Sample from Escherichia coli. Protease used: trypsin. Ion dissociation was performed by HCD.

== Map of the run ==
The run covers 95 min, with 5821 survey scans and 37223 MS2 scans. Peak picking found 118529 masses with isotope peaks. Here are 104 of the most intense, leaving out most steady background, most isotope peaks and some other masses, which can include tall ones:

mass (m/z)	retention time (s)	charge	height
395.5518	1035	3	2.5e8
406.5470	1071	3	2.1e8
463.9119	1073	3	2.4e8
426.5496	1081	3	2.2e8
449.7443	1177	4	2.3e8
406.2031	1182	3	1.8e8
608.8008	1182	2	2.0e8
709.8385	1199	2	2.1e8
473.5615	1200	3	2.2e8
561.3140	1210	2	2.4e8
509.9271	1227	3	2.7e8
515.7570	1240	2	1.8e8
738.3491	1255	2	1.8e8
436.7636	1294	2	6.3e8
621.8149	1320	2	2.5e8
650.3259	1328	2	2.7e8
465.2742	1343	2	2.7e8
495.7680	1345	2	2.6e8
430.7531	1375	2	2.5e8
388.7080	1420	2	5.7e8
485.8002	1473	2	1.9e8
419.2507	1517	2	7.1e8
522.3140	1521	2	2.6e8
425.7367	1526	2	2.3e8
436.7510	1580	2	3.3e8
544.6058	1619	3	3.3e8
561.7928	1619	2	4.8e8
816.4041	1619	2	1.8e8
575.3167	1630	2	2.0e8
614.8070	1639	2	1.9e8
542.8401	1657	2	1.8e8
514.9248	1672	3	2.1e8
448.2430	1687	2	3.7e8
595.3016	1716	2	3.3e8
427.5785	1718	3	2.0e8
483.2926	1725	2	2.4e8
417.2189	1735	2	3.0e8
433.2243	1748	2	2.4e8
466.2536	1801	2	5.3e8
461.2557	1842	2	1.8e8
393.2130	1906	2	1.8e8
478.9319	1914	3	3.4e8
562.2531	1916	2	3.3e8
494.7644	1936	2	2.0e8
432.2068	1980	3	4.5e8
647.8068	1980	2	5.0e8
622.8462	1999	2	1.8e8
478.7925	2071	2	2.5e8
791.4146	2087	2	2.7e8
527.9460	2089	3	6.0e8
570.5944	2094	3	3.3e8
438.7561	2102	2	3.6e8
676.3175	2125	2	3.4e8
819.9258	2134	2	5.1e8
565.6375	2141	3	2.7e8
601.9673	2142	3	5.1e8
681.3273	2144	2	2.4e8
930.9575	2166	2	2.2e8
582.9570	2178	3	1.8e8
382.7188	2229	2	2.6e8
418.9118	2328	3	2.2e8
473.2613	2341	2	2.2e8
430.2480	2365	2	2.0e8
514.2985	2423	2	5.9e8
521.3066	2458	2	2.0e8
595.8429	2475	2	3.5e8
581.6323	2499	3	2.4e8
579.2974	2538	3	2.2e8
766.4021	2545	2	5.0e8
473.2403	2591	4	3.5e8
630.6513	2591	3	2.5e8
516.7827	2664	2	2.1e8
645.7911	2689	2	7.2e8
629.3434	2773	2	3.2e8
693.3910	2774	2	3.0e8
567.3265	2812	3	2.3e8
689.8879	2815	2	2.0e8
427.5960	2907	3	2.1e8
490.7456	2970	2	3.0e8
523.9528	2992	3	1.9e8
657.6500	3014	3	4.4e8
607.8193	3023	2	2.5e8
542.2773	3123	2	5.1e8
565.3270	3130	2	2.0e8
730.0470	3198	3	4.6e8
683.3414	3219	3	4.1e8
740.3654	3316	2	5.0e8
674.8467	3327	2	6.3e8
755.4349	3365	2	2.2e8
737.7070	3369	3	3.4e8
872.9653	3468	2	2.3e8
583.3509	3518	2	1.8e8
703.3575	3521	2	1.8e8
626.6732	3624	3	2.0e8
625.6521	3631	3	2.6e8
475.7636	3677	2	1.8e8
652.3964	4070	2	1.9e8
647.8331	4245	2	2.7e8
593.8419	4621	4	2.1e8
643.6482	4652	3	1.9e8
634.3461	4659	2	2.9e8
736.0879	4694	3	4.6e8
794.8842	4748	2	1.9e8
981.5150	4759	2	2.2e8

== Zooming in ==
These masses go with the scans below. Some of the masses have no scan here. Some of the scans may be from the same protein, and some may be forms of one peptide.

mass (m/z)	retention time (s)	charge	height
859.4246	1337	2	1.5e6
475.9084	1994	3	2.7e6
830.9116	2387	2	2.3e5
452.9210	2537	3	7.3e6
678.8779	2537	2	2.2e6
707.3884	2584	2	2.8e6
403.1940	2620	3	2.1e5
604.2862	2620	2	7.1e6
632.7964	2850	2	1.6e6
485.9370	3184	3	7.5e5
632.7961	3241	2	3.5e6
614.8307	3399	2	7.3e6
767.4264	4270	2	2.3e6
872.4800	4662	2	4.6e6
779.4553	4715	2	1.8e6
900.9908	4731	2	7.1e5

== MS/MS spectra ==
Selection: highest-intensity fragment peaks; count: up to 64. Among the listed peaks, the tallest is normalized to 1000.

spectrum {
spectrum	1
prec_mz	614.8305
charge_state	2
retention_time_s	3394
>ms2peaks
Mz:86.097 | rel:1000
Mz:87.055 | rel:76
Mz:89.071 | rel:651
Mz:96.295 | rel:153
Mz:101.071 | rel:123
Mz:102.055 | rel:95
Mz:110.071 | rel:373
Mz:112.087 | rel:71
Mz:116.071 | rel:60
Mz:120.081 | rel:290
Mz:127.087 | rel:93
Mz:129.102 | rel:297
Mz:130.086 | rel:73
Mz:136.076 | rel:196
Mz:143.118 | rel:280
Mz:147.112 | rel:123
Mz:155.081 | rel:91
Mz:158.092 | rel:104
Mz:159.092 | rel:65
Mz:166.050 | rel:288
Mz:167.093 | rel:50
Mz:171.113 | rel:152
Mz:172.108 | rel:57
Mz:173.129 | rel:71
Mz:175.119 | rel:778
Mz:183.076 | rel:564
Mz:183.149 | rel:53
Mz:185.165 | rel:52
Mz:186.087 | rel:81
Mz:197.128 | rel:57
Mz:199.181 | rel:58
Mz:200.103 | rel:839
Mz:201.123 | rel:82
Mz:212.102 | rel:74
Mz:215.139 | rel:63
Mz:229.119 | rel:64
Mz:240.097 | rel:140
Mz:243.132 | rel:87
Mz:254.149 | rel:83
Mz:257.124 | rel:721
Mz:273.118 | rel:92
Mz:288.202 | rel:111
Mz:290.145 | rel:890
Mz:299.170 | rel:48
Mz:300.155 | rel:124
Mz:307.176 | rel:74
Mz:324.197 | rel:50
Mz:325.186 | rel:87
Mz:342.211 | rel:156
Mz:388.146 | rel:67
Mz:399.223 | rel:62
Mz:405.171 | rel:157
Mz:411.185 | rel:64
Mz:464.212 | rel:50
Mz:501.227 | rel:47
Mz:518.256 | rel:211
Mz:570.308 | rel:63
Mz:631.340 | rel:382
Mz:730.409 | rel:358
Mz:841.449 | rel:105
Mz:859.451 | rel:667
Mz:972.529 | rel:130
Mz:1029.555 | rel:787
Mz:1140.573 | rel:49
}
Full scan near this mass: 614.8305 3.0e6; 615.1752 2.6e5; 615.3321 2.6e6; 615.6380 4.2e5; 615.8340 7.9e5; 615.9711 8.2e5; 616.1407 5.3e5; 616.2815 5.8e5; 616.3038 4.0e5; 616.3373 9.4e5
Peptide call: AQGIEVLLDDR
Reliability: secure, 99%
Other possibilities: -
Protein: Proline--tRNA ligase (proS, Q8X8W2)
Labelled peaks: y1 (175.119), y2 (290.145), y3 (405.171), y4 (518.256), y5 (631.340), y6 (730.409), y7 (859.451), y8 (972.529), y9 (1029.555), b2 (200.103), b3 (257.124), y1-NH3 (158.092), y2-NH3 (273.118), y3-NH3 (388.146), y4-NH3 (501.227), y10-H2O++ (570.308), b2-NH3 (183.076), b3-NH3 (240.097), a2 (172.108), int GI-CO (143.118), int GI (171.113), int QG (186.087), int EV-CO (201.123), int IE-CO (215.139), int EV (229.119), int IE (243.132), int QGI (299.170), int GIE (300.155), int GIEV (399.223), L/I immonium (86.097), Q immonium (101.071), E immonium (102.055), R-NH3 immonium (112.087)

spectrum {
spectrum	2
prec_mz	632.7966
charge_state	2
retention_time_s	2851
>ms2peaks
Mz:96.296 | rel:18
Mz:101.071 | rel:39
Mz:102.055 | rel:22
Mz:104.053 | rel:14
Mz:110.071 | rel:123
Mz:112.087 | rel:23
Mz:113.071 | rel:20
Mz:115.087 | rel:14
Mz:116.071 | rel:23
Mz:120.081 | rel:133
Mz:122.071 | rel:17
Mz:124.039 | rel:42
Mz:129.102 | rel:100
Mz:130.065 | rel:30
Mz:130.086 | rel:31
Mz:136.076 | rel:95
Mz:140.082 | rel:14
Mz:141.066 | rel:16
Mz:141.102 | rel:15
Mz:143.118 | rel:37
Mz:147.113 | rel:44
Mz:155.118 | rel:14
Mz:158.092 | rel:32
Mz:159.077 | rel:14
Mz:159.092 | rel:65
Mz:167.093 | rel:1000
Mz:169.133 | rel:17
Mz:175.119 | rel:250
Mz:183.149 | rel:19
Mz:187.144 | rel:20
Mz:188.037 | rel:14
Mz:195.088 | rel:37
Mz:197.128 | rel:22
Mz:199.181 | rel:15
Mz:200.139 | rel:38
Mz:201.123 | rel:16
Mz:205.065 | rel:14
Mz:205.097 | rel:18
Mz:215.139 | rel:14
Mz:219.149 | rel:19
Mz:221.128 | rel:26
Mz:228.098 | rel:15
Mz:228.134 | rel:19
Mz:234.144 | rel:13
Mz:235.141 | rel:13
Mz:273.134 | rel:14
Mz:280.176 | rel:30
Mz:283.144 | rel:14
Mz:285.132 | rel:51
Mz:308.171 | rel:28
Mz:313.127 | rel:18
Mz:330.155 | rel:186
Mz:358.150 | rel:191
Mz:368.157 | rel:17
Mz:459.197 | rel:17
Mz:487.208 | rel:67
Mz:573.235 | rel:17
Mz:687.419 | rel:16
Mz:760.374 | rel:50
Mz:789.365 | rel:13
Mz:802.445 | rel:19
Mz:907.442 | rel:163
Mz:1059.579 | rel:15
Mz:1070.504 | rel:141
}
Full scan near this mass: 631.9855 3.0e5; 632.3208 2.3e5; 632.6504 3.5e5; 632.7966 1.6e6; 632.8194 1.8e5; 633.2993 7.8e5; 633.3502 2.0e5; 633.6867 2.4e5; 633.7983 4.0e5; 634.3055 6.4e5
Peptide call: (cam)-HYFGINWDR
Reliability: uncertain, 50%
Other possibilities: H(cam)YFGINWDR [uncertain, 40%]
These differ only in where the modification sits.
Protein: Proline--tRNA ligase (proS, Q8X8W2)
Labelled peaks for the leading candidate: y1 (175.119), y6 (760.374), y7 (907.442), y8 (1070.504), b1 (195.088), b2 (358.150), b6 (789.365), y1-NH3 (158.092), y3-NH3 (459.197), y4-NH3 (573.235), b3-H2O (487.208), a1 (167.093), a2 (330.155), int IN-CO (200.139), int FG (205.097), int IN (228.134), int YFG (368.157), H immonium (110.071), R-NH3 immonium (112.087), F immonium (120.081), Y immonium (136.076), W immonium (159.092)

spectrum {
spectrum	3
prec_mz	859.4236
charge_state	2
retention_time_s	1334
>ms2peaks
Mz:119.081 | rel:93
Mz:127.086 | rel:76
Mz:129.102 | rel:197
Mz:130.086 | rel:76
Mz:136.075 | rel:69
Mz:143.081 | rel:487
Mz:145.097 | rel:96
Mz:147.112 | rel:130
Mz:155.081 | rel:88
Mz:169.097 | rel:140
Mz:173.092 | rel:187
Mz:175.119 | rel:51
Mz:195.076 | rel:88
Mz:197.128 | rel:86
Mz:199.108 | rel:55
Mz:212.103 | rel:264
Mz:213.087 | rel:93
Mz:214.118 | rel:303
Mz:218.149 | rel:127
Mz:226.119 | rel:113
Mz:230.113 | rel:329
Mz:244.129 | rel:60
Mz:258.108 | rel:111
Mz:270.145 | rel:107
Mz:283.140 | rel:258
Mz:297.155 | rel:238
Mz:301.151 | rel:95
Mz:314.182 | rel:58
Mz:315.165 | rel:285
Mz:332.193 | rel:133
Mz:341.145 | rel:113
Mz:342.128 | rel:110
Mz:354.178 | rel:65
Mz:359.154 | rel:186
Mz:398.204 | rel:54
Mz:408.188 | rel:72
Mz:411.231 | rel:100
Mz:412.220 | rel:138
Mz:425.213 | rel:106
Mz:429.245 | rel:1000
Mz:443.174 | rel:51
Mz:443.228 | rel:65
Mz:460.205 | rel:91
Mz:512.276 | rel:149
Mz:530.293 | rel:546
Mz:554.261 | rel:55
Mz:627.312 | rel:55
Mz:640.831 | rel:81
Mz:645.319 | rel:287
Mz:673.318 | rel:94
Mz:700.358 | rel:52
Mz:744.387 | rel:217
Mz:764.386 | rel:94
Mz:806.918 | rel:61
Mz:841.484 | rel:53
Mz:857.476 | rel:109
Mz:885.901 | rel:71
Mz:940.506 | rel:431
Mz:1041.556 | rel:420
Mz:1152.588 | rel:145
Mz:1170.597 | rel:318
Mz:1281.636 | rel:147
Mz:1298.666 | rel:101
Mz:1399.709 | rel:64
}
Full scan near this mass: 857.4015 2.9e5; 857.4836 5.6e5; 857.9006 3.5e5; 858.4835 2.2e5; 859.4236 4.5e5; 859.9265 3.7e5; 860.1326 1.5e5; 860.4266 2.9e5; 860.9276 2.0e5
Peptide call: unassigned

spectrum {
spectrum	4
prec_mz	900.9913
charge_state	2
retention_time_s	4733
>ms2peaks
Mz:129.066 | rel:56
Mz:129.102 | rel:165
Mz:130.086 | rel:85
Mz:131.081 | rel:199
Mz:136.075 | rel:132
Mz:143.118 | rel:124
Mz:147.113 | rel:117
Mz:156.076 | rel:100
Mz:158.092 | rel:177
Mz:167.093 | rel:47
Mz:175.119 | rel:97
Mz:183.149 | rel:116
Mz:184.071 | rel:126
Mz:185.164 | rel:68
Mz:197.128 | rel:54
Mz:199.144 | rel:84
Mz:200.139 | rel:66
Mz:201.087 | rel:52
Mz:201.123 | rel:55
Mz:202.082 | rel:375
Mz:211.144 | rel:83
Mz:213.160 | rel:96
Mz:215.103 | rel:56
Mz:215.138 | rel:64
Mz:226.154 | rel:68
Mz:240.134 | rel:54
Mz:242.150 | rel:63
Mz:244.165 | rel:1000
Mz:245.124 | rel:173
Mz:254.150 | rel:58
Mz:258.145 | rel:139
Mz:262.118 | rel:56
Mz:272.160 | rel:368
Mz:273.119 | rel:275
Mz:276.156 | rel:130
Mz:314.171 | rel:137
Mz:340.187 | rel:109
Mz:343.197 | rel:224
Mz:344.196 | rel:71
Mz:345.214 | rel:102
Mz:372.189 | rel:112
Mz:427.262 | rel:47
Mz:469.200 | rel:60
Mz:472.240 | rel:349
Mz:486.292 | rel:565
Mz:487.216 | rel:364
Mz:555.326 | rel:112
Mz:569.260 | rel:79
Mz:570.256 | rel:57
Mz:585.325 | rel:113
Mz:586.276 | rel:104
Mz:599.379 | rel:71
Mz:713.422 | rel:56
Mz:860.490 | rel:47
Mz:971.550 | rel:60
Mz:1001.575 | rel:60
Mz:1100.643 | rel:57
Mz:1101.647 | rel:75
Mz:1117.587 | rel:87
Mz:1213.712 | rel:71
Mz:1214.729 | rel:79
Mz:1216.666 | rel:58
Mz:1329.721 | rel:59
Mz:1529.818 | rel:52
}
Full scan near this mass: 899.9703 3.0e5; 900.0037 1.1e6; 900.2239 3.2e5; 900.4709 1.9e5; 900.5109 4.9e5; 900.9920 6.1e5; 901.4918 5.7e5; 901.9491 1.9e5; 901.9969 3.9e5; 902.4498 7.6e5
Peptide call: (cam)-TIAELVEQFNLPIEK
Reliability: favoured, 70%
Other possibilities: -
Protein: a variant or close relative of Proline--tRNA ligase (proS, Q8X8W2), if the peptide is right
Labelled peaks: y1 (147.113), y2 (276.156), y4 (486.292), y5 (599.379), y6 (713.422), y7 (860.490), y9 (1117.587), y10 (1216.666), y13 (1529.818), b2 (272.160), b3 (343.197), b4 (472.240), b5 (585.325), y1-H2O (129.102), y1-NH3 (130.086), y2-H2O (258.145), b2-H2O (254.150), a1 (131.081), a2 (244.165), int LP-CO (183.149), int LV-CO (185.164), int AE (201.087), int LP (211.144), int LV (213.160), int FN (262.118), int IAE (314.171), int PIE (340.187)

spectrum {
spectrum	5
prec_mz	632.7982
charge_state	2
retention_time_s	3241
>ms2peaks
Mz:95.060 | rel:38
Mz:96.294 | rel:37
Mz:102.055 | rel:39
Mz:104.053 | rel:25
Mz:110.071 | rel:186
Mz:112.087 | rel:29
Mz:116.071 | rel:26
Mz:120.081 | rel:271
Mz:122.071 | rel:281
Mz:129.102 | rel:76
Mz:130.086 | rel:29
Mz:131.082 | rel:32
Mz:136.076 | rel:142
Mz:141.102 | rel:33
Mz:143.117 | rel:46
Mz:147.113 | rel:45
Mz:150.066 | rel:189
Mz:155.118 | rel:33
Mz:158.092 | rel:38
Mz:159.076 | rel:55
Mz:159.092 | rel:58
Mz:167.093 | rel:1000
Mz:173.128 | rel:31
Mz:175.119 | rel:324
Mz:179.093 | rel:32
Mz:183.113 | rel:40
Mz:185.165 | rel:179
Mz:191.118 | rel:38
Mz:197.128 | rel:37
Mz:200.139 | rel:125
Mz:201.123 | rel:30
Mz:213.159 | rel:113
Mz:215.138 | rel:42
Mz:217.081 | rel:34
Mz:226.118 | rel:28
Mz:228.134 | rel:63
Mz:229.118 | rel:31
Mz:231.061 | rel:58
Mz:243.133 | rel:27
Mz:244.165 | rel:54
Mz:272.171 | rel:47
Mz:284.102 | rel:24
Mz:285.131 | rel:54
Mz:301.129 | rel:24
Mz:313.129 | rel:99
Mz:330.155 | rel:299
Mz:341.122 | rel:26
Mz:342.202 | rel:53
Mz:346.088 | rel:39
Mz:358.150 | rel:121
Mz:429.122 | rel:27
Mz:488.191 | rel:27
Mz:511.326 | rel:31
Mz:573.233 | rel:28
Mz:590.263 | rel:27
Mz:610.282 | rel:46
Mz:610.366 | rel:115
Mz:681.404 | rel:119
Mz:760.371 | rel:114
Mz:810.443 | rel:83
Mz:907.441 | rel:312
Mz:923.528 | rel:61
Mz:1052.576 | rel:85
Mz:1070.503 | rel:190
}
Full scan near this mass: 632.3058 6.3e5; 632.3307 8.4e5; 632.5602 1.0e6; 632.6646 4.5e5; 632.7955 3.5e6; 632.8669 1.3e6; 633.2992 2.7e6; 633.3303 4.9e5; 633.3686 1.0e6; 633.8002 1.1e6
Peptide call: (cam)-HYFGINWDR
Reliability: uncertain, 60%
Other possibilities: H(cam)YFGINWDR [outside chance, 30%]
These differ only in where the modification sits.
Protein: Proline--tRNA ligase (proS, Q8X8W2)
Labelled peaks for the leading candidate: y1 (175.119), y4 (590.263), y6 (760.371), y7 (907.441), y8 (1070.503), b2 (358.150), y1-NH3 (158.092), a1 (167.093), a2 (330.155), int IN-CO (200.139), int IN (228.134), int NW (301.129), H immonium (110.071), R-NH3 immonium (112.087), F immonium (120.081), Y immonium (136.076), W immonium (159.092)

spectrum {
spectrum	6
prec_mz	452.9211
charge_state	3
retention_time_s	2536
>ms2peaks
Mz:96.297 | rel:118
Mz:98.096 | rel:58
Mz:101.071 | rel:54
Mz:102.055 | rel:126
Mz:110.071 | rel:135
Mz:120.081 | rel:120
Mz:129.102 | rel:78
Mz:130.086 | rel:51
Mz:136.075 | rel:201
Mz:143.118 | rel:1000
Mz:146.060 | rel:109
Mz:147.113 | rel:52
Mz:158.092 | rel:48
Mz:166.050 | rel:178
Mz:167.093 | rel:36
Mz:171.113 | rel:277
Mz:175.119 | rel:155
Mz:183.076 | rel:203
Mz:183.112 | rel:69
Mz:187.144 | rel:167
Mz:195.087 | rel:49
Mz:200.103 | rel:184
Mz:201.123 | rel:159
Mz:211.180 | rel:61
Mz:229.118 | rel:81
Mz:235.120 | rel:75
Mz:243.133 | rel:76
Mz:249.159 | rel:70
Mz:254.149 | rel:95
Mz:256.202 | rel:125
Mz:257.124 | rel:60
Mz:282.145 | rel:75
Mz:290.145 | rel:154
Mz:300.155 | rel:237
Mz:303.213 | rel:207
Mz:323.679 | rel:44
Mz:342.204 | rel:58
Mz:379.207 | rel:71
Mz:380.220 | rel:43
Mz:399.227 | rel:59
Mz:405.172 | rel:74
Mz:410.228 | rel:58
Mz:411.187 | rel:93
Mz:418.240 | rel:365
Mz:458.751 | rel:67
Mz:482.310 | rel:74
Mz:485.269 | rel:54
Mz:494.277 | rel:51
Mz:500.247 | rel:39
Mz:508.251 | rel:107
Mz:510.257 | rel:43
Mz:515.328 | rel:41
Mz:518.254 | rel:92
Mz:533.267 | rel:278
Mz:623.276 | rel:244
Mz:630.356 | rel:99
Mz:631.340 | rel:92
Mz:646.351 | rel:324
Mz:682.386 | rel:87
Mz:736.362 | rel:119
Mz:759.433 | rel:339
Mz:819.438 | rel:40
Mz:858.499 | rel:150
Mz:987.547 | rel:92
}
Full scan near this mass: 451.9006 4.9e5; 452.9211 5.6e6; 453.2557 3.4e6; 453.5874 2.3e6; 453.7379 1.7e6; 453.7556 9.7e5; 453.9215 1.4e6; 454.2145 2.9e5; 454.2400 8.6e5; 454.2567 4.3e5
Relative to scan 1, the neutral mass is about 128.10 Da heavier. Recurring here: that scan's b2 and b3. Shifted by that mass: that scan's y1 to 303.213 (y2 here), y2 to 418.240 (y3 here), y3 to 533.267 (y4 here), y4 to 646.351 (y5 here), y5 to 759.433 (y6 here).
Peptide call: AQGIEVLLDDRK
Reliability: secure, 99%
Other possibilities: -
Protein: Proline--tRNA ligase (proS, Q8X8W2)
Labelled peaks: y1 (147.113), y2 (303.213), y3 (418.240), y4 (533.267), y5 (646.351), y5++ (323.679), y6 (759.433), y6++ (380.220), y7 (858.499), y8 (987.547), y8++ (494.277), b2 (200.103), b3 (257.124), y1-H2O (129.102), y1-NH3 (130.086), y8-H2O++ (485.269), b2-NH3 (183.076), int GIE-H2O (282.145), int GIE (300.155), int IEV (342.204), int LDDR (500.247), Q immonium (101.071), E immonium (102.055)

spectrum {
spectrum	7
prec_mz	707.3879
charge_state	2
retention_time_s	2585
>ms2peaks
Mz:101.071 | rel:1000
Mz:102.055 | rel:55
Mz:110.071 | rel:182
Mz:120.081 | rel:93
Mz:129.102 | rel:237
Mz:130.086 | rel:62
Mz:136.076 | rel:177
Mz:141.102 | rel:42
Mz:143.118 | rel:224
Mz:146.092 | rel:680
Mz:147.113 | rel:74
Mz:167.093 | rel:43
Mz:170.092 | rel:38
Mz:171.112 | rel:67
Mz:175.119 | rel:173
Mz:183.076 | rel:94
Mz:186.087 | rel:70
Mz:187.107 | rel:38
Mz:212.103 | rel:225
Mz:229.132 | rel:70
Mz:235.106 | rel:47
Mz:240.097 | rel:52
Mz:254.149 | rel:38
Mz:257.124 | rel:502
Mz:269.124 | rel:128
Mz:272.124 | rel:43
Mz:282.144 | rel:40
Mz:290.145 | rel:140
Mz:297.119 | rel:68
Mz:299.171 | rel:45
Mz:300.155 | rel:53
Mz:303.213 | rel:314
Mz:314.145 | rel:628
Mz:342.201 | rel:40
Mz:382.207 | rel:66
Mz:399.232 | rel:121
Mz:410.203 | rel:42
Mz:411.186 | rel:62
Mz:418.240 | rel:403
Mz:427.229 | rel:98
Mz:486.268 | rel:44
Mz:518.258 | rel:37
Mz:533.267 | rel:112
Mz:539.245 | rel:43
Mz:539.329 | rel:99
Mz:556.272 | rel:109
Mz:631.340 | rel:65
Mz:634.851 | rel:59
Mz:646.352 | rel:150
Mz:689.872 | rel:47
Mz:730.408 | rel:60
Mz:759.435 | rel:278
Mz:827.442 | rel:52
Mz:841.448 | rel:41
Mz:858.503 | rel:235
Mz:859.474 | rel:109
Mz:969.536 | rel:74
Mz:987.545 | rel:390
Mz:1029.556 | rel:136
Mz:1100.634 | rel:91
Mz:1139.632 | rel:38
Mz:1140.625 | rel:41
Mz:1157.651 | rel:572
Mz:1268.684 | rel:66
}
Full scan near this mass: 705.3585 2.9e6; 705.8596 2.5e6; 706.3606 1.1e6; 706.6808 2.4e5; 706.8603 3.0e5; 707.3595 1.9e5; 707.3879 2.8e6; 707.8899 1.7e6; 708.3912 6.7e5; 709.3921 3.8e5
Peptide call: (cam)-AQGIEVLLDDRK
Reliability: outside chance, 35%
Other possibilities: -
Protein: Proline--tRNA ligase (proS, Q8X8W2), if the peptide is right
Labelled peaks: y1 (147.113), y2 (303.213), y3 (418.240), y4 (533.267), y5 (646.352), y6 (759.435), y7 (858.503), y8 (987.545), y9 (1100.634), y10 (1157.651), b2 (257.124), b3 (314.145), b4 (427.229), b5 (556.272), y1-H2O (129.102), y1-NH3 (130.086), y8-H2O (969.536), y10-H2O (1139.632), y10-NH3 (1140.625), y11-NH3 (1268.684), y11-NH3++ (634.851), b2-NH3 (240.097), b3-NH3 (297.119), b4-NH3 (410.203), b5-NH3 (539.245), a1 (101.071), a2 (229.132), a4 (399.232), int GI-CO (143.118), int GI (171.112), int QG (186.087), int GIE-H2O (282.144), int QGI (299.171), int GIE (300.155), int IEV (342.201), E immonium (102.055)

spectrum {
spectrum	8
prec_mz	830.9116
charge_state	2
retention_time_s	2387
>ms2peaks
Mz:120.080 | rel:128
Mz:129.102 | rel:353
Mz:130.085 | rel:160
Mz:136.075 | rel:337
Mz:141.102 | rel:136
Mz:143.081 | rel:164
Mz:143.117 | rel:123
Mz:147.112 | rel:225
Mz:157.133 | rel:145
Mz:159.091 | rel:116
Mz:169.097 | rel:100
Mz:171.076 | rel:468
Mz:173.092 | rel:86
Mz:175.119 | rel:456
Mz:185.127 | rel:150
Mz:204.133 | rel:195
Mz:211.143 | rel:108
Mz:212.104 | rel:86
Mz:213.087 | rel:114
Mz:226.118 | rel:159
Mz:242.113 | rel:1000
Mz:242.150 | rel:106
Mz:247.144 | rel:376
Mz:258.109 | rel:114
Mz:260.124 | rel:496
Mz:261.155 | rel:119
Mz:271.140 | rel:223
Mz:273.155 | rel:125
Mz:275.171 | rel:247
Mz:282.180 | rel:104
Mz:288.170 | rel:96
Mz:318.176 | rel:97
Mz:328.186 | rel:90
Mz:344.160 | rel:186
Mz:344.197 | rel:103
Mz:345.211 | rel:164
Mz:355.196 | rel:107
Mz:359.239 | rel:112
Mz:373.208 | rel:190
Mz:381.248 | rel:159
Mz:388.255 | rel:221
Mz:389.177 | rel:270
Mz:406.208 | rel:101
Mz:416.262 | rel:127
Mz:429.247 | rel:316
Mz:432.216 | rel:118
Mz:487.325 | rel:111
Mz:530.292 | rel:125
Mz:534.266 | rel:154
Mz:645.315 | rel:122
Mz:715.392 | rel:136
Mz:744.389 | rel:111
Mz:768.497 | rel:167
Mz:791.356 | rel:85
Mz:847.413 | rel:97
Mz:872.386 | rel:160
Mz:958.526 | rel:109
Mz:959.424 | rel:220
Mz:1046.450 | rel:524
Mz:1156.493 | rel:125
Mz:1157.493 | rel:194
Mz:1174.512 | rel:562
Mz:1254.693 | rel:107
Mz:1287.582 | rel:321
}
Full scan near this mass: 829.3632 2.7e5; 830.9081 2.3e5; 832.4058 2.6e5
Peptide call: STALLQSSYNYQER as its M+1 isotope
Reliability: probable, 90%
Other possibilities: -
Labelled peaks: y1 (175.119), y3 (432.216), y6 (872.386), y7 (959.424), y8 (1046.450), y9 (1174.512), y10 (1287.582), b3 (260.124), b4 (373.208), y9-H2O (1156.493), y9-NH3 (1157.493), b2-H2O (171.076), b3-H2O (242.113), b4-H2O (355.196), a4 (345.211), int AL-CO (157.133), int TA (173.092), int AL (185.127), int LQ (242.150), int QE (258.109), Y immonium (136.075)

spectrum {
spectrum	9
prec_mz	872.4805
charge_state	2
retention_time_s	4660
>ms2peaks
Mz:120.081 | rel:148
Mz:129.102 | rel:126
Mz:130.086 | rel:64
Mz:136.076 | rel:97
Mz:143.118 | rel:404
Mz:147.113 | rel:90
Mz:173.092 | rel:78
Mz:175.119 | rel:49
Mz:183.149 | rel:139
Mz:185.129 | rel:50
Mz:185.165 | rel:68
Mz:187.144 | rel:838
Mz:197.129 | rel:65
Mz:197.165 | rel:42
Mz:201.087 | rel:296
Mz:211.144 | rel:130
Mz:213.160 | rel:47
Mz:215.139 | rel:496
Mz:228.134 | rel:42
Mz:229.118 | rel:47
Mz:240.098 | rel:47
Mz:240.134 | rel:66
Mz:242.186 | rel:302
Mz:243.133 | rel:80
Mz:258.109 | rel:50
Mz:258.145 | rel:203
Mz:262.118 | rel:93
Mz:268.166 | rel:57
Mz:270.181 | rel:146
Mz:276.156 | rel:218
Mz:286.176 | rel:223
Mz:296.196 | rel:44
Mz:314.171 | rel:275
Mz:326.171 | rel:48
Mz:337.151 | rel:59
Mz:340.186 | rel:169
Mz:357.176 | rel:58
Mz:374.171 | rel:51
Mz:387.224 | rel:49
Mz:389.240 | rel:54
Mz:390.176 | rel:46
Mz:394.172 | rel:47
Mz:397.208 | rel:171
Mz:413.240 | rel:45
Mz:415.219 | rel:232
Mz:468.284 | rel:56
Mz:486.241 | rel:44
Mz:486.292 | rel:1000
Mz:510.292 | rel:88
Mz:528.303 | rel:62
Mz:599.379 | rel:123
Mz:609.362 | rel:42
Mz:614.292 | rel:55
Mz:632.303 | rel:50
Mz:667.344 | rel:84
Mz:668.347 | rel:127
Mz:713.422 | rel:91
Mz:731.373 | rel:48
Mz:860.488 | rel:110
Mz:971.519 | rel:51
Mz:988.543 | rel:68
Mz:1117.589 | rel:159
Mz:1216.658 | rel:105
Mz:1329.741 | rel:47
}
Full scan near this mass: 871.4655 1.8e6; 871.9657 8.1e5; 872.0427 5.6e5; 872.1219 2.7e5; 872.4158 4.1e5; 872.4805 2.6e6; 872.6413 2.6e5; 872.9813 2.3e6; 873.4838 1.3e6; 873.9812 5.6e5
Peptide call: TIAELVEQFNLPIEK
Reliability: secure, 99%
Other possibilities: -
Protein: a variant or close relative of Proline--tRNA ligase (proS, Q8X8W2)
Labelled peaks: y1 (147.113), y2 (276.156), y3 (389.240), y4 (486.292), y5 (599.379), y6 (713.422), y7 (860.488), y8 (988.543), y9 (1117.589), y10 (1216.658), y11 (1329.741), b2 (215.139), b3 (286.176), b4 (415.219), b5 (528.303), y1-H2O (129.102), y1-NH3 (130.086), y2-H2O (258.145), y4-H2O (468.284), y8-NH3 (971.519), b2-H2O (197.129), b3-H2O (268.166), b4-H2O (397.208), b5-H2O (510.292), b6-H2O (609.362), a2 (187.144), a4 (387.224), int AE-CO (173.092), int LP-CO (183.149), int IA (185.129), int LV-CO (185.165), int AE (201.087), int LP (211.144), int LV (213.160), int NL (228.134), int VE (229.118), int EQ-H2O (240.098), int EL (243.133), int EQ (258.109), int FN (262.118), int IAE (314.171), int PIE (340.186), int VEQ (357.176), int QFN (390.176), int AELV (413.240), F immonium (120.081)

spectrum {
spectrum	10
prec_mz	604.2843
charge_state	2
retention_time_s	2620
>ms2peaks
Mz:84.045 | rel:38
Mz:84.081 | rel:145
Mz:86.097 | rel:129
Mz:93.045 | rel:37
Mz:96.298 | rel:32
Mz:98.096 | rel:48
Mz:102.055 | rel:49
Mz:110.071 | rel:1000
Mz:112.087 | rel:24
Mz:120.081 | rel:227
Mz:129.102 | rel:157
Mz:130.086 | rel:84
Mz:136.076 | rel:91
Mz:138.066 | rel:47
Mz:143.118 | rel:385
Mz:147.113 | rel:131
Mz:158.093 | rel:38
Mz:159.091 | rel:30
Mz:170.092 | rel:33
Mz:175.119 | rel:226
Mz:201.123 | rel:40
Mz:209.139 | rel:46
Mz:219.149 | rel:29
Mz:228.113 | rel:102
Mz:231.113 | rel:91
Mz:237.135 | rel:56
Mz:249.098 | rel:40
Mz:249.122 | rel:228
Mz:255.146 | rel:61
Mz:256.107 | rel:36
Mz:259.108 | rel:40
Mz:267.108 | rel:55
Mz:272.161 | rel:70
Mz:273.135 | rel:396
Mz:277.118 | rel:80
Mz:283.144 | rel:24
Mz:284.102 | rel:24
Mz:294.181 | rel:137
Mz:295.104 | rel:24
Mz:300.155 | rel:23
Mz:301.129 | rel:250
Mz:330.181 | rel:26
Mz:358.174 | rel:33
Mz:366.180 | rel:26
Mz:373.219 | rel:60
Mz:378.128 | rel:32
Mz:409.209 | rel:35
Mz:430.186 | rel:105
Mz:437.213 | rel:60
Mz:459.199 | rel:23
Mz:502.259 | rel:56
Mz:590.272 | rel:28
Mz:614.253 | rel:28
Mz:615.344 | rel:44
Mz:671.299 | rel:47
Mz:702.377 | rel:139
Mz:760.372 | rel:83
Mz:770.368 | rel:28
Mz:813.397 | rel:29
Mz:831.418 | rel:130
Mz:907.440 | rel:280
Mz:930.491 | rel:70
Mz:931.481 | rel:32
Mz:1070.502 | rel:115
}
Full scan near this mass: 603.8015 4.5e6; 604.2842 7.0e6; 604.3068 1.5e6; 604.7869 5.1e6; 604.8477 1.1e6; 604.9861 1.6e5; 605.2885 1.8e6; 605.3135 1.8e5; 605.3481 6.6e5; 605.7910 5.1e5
Peptide call: HYFGINWDR
Reliability: secure, 99%
Other possibilities: -
Protein: Proline--tRNA ligase (proS, Q8X8W2)
Labelled peaks: y1 (175.119), y4 (590.272), y6 (760.372), y7 (907.440), y8 (1070.502), b2 (301.129), y1-NH3 (158.093), y3-NH3 (459.199), b3-H2O (430.186), a2 (273.135), L/I immonium (86.097), H immonium (110.071), R-NH3 immonium (112.087), F immonium (120.081), Y immonium (136.076), W immonium (159.091)

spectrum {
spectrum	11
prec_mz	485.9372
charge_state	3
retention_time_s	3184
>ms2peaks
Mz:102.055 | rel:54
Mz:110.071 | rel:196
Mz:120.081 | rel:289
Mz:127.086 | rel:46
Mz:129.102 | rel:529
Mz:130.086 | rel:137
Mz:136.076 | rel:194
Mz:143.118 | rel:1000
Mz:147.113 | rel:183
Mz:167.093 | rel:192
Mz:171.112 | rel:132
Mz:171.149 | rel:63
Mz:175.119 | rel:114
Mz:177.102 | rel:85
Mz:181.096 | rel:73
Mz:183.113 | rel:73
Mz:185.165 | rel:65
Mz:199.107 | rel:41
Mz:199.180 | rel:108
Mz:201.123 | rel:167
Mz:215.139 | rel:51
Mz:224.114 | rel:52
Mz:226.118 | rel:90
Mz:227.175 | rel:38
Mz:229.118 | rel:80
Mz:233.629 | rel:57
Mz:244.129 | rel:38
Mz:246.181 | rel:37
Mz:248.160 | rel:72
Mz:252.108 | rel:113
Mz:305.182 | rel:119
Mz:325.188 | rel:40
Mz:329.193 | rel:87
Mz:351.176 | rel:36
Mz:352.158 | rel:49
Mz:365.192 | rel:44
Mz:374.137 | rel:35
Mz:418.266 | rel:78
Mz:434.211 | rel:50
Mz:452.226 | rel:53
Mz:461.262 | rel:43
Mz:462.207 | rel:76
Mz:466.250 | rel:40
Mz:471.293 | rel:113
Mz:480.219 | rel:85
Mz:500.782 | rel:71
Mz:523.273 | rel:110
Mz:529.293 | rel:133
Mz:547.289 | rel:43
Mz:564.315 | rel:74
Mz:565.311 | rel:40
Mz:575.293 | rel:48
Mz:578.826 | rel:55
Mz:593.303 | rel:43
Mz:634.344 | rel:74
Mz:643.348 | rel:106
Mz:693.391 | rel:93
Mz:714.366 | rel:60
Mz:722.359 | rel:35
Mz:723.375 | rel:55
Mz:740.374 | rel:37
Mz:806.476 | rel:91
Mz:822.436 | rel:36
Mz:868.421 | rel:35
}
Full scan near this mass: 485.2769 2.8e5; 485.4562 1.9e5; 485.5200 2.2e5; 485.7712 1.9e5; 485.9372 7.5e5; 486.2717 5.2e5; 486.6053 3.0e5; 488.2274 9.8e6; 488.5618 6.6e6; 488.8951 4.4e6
Peptide call: GIEVGH(cam)IFQLGTK
Reliability: favoured, 70%
Other possibilities: -
Protein: Proline--tRNA ligase (proS, Q8X8W2), if the peptide is right
Labelled peaks: y1 (147.113), y2 (248.160), y3 (305.182), y4 (418.266), y6 (693.391), y7 (806.476), y8++ (500.782), y9++ (529.293), y10++ (578.826), y11++ (643.348), b2 (171.112), y1-H2O (129.102), y1-NH3 (130.086), y4-NH3++ (201.123), y11-H2O++ (634.344), a2 (143.118), int GH(cam)-CO (224.114), int EV (229.118), int GH(cam) (252.108), int VGH(cam) (351.176), int GH(cam)I (365.192), int EVGH(cam) (480.219), E immonium (102.055), H immonium (110.071), F immonium (120.081)

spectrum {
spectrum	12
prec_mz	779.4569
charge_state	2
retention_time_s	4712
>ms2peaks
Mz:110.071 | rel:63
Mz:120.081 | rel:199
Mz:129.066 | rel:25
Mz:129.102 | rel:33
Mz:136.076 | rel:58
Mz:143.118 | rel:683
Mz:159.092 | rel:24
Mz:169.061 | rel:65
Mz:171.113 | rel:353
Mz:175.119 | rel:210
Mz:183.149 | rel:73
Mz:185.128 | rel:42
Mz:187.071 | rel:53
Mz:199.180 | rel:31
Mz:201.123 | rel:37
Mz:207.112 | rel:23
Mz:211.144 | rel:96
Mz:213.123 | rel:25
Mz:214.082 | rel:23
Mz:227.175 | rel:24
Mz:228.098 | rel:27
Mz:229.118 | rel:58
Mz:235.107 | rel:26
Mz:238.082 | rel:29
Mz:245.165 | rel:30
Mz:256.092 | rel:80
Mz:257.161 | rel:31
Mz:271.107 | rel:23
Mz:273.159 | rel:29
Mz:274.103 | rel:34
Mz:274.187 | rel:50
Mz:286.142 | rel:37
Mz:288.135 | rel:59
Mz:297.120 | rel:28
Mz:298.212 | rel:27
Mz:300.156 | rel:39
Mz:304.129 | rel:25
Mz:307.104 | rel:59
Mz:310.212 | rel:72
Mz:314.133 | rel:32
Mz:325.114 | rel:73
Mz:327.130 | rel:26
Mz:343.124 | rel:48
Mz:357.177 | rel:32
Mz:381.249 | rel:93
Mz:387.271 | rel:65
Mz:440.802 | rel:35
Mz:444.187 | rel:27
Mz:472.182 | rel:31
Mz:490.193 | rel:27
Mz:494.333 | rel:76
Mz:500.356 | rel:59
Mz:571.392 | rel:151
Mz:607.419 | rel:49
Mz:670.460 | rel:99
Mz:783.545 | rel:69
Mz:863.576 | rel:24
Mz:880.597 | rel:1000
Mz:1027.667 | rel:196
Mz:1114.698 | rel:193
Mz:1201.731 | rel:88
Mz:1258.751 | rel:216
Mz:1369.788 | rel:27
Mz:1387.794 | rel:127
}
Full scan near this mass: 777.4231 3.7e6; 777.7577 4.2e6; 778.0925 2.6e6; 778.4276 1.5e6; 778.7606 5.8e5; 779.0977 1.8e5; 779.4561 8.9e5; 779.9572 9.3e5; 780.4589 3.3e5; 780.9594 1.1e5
Peptide call: AVEGSSFPLVALLVR
Reliability: secure, 99%
Other possibilities: -
Protein: Proline--tRNA ligase (proS, Q8X8W2)
Labelled peaks: y1 (175.119), y2 (274.187), y3 (387.271), y4 (500.356), y5 (571.392), y6 (670.460), y7 (783.545), y8 (880.597), y8++ (440.802), y9 (1027.667), y10 (1114.698), y11 (1201.731), y12 (1258.751), y13 (1387.794), b2 (171.113), b3 (300.156), b4 (357.177), y2-NH3 (257.161), y8-NH3 (863.576), y13-H2O (1369.788), a2 (143.118), int EG-H2O (169.061), int PL-CO (183.149), int AL (185.128), int EG (187.071), int LL-CO (199.180), int VE-CO (201.123), int SF-CO (207.112), int PL (211.144), int LL (227.175), int VE (229.118), int SF (235.107), int EGS-H2O (256.092), int EGS (274.103), int VEG (286.142), int ALL (298.212), int PLV (310.212), int PLVA (381.249), int PLVAL (494.333), int PLVALL (607.419), F immonium (120.081)

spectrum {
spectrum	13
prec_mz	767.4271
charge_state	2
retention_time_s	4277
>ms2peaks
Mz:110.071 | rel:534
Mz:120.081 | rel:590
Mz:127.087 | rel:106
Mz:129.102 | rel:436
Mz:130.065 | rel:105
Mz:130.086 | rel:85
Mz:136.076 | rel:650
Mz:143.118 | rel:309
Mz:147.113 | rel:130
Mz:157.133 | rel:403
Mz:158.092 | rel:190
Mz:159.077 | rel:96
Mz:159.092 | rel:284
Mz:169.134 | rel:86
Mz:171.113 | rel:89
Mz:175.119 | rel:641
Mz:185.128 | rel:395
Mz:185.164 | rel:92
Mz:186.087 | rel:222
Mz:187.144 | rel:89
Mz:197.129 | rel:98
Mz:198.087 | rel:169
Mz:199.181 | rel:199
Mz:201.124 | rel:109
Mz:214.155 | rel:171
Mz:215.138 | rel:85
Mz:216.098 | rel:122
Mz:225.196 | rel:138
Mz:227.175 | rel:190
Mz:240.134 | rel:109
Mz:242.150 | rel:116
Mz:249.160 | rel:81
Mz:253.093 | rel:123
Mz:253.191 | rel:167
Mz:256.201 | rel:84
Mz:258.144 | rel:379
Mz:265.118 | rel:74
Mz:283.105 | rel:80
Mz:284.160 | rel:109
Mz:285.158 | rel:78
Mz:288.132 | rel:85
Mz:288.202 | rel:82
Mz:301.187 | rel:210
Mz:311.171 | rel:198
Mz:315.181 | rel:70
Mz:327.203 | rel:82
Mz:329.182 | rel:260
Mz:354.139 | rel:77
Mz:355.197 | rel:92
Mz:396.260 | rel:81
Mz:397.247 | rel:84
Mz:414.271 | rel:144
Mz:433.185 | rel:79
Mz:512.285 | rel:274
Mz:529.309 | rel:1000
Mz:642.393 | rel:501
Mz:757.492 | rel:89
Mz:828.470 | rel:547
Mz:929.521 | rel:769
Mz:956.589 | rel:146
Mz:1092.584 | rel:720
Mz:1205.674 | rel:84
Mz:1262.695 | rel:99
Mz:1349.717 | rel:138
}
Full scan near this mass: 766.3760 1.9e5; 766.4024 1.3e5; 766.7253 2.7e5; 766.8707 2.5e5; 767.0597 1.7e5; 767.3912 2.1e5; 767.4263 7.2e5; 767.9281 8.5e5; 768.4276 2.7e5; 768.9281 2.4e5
Peptide call: LASGLYTWLPTGVR
Reliability: secure, 99%
Other possibilities: -
Protein: Proline--tRNA ligase (proS, Q8X8W2)
Labelled peaks: y1 (175.119), y5 (529.309), y6 (642.393), y7 (828.470), y8 (929.521), y9 (1092.584), y10 (1205.674), y11 (1262.695), y12 (1349.717), b2 (185.128), b4 (329.182), y1-NH3 (158.092), y5-NH3 (512.285), b4-H2O (311.171), a2 (157.133), a4 (301.187), int GL-CO (143.118), int AS (159.077), int GL (171.113), int ASG-H2O (198.087), int ASG (216.098), int SGL-H2O (240.134), int SGL (258.144), int YT (265.118), int TW (288.132), int PTGV (355.197), Y immonium (136.076), W immonium (159.092)

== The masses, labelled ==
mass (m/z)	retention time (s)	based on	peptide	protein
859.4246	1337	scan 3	unknown	-
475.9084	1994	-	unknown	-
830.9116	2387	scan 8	STALLQSSYNYQER as its M+1 isotope	-
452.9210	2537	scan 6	AQGIEVLLDDRK	proS
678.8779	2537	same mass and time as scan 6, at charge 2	AQGIEVLLDDRK	proS
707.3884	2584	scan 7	(cam)-AQGIEVLLDDRK (only a guess)	proS, if the peptide is right
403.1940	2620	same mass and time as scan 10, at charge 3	HYFGINWDR	proS
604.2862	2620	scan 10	HYFGINWDR	proS
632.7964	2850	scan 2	(cam)-HYFGINWDR (site uncertain)	proS
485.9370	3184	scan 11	GIEVGH(cam)IFQLGTK (uncertain)	proS, if the peptide is right
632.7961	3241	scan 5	(cam)-HYFGINWDR (site uncertain)	proS
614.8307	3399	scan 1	AQGIEVLLDDR	proS
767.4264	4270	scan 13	LASGLYTWLPTGVR	proS
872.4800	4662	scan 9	TIAELVEQFNLPIEK	a variant or close relative of proS
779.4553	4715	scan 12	AVEGSSFPLVALLVR	proS
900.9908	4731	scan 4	(cam)-TIAELVEQFNLPIEK (uncertain)	a variant or close relative of proS, if the peptide is right

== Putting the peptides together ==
- Scans 1, 2, 5, 6, 9, 10, 12 and 13: 6 peptides of Proline--tRNA ligase (proS, Q8X8W2) or of its close relatives. Scans 4, 7 and 11 may belong here too.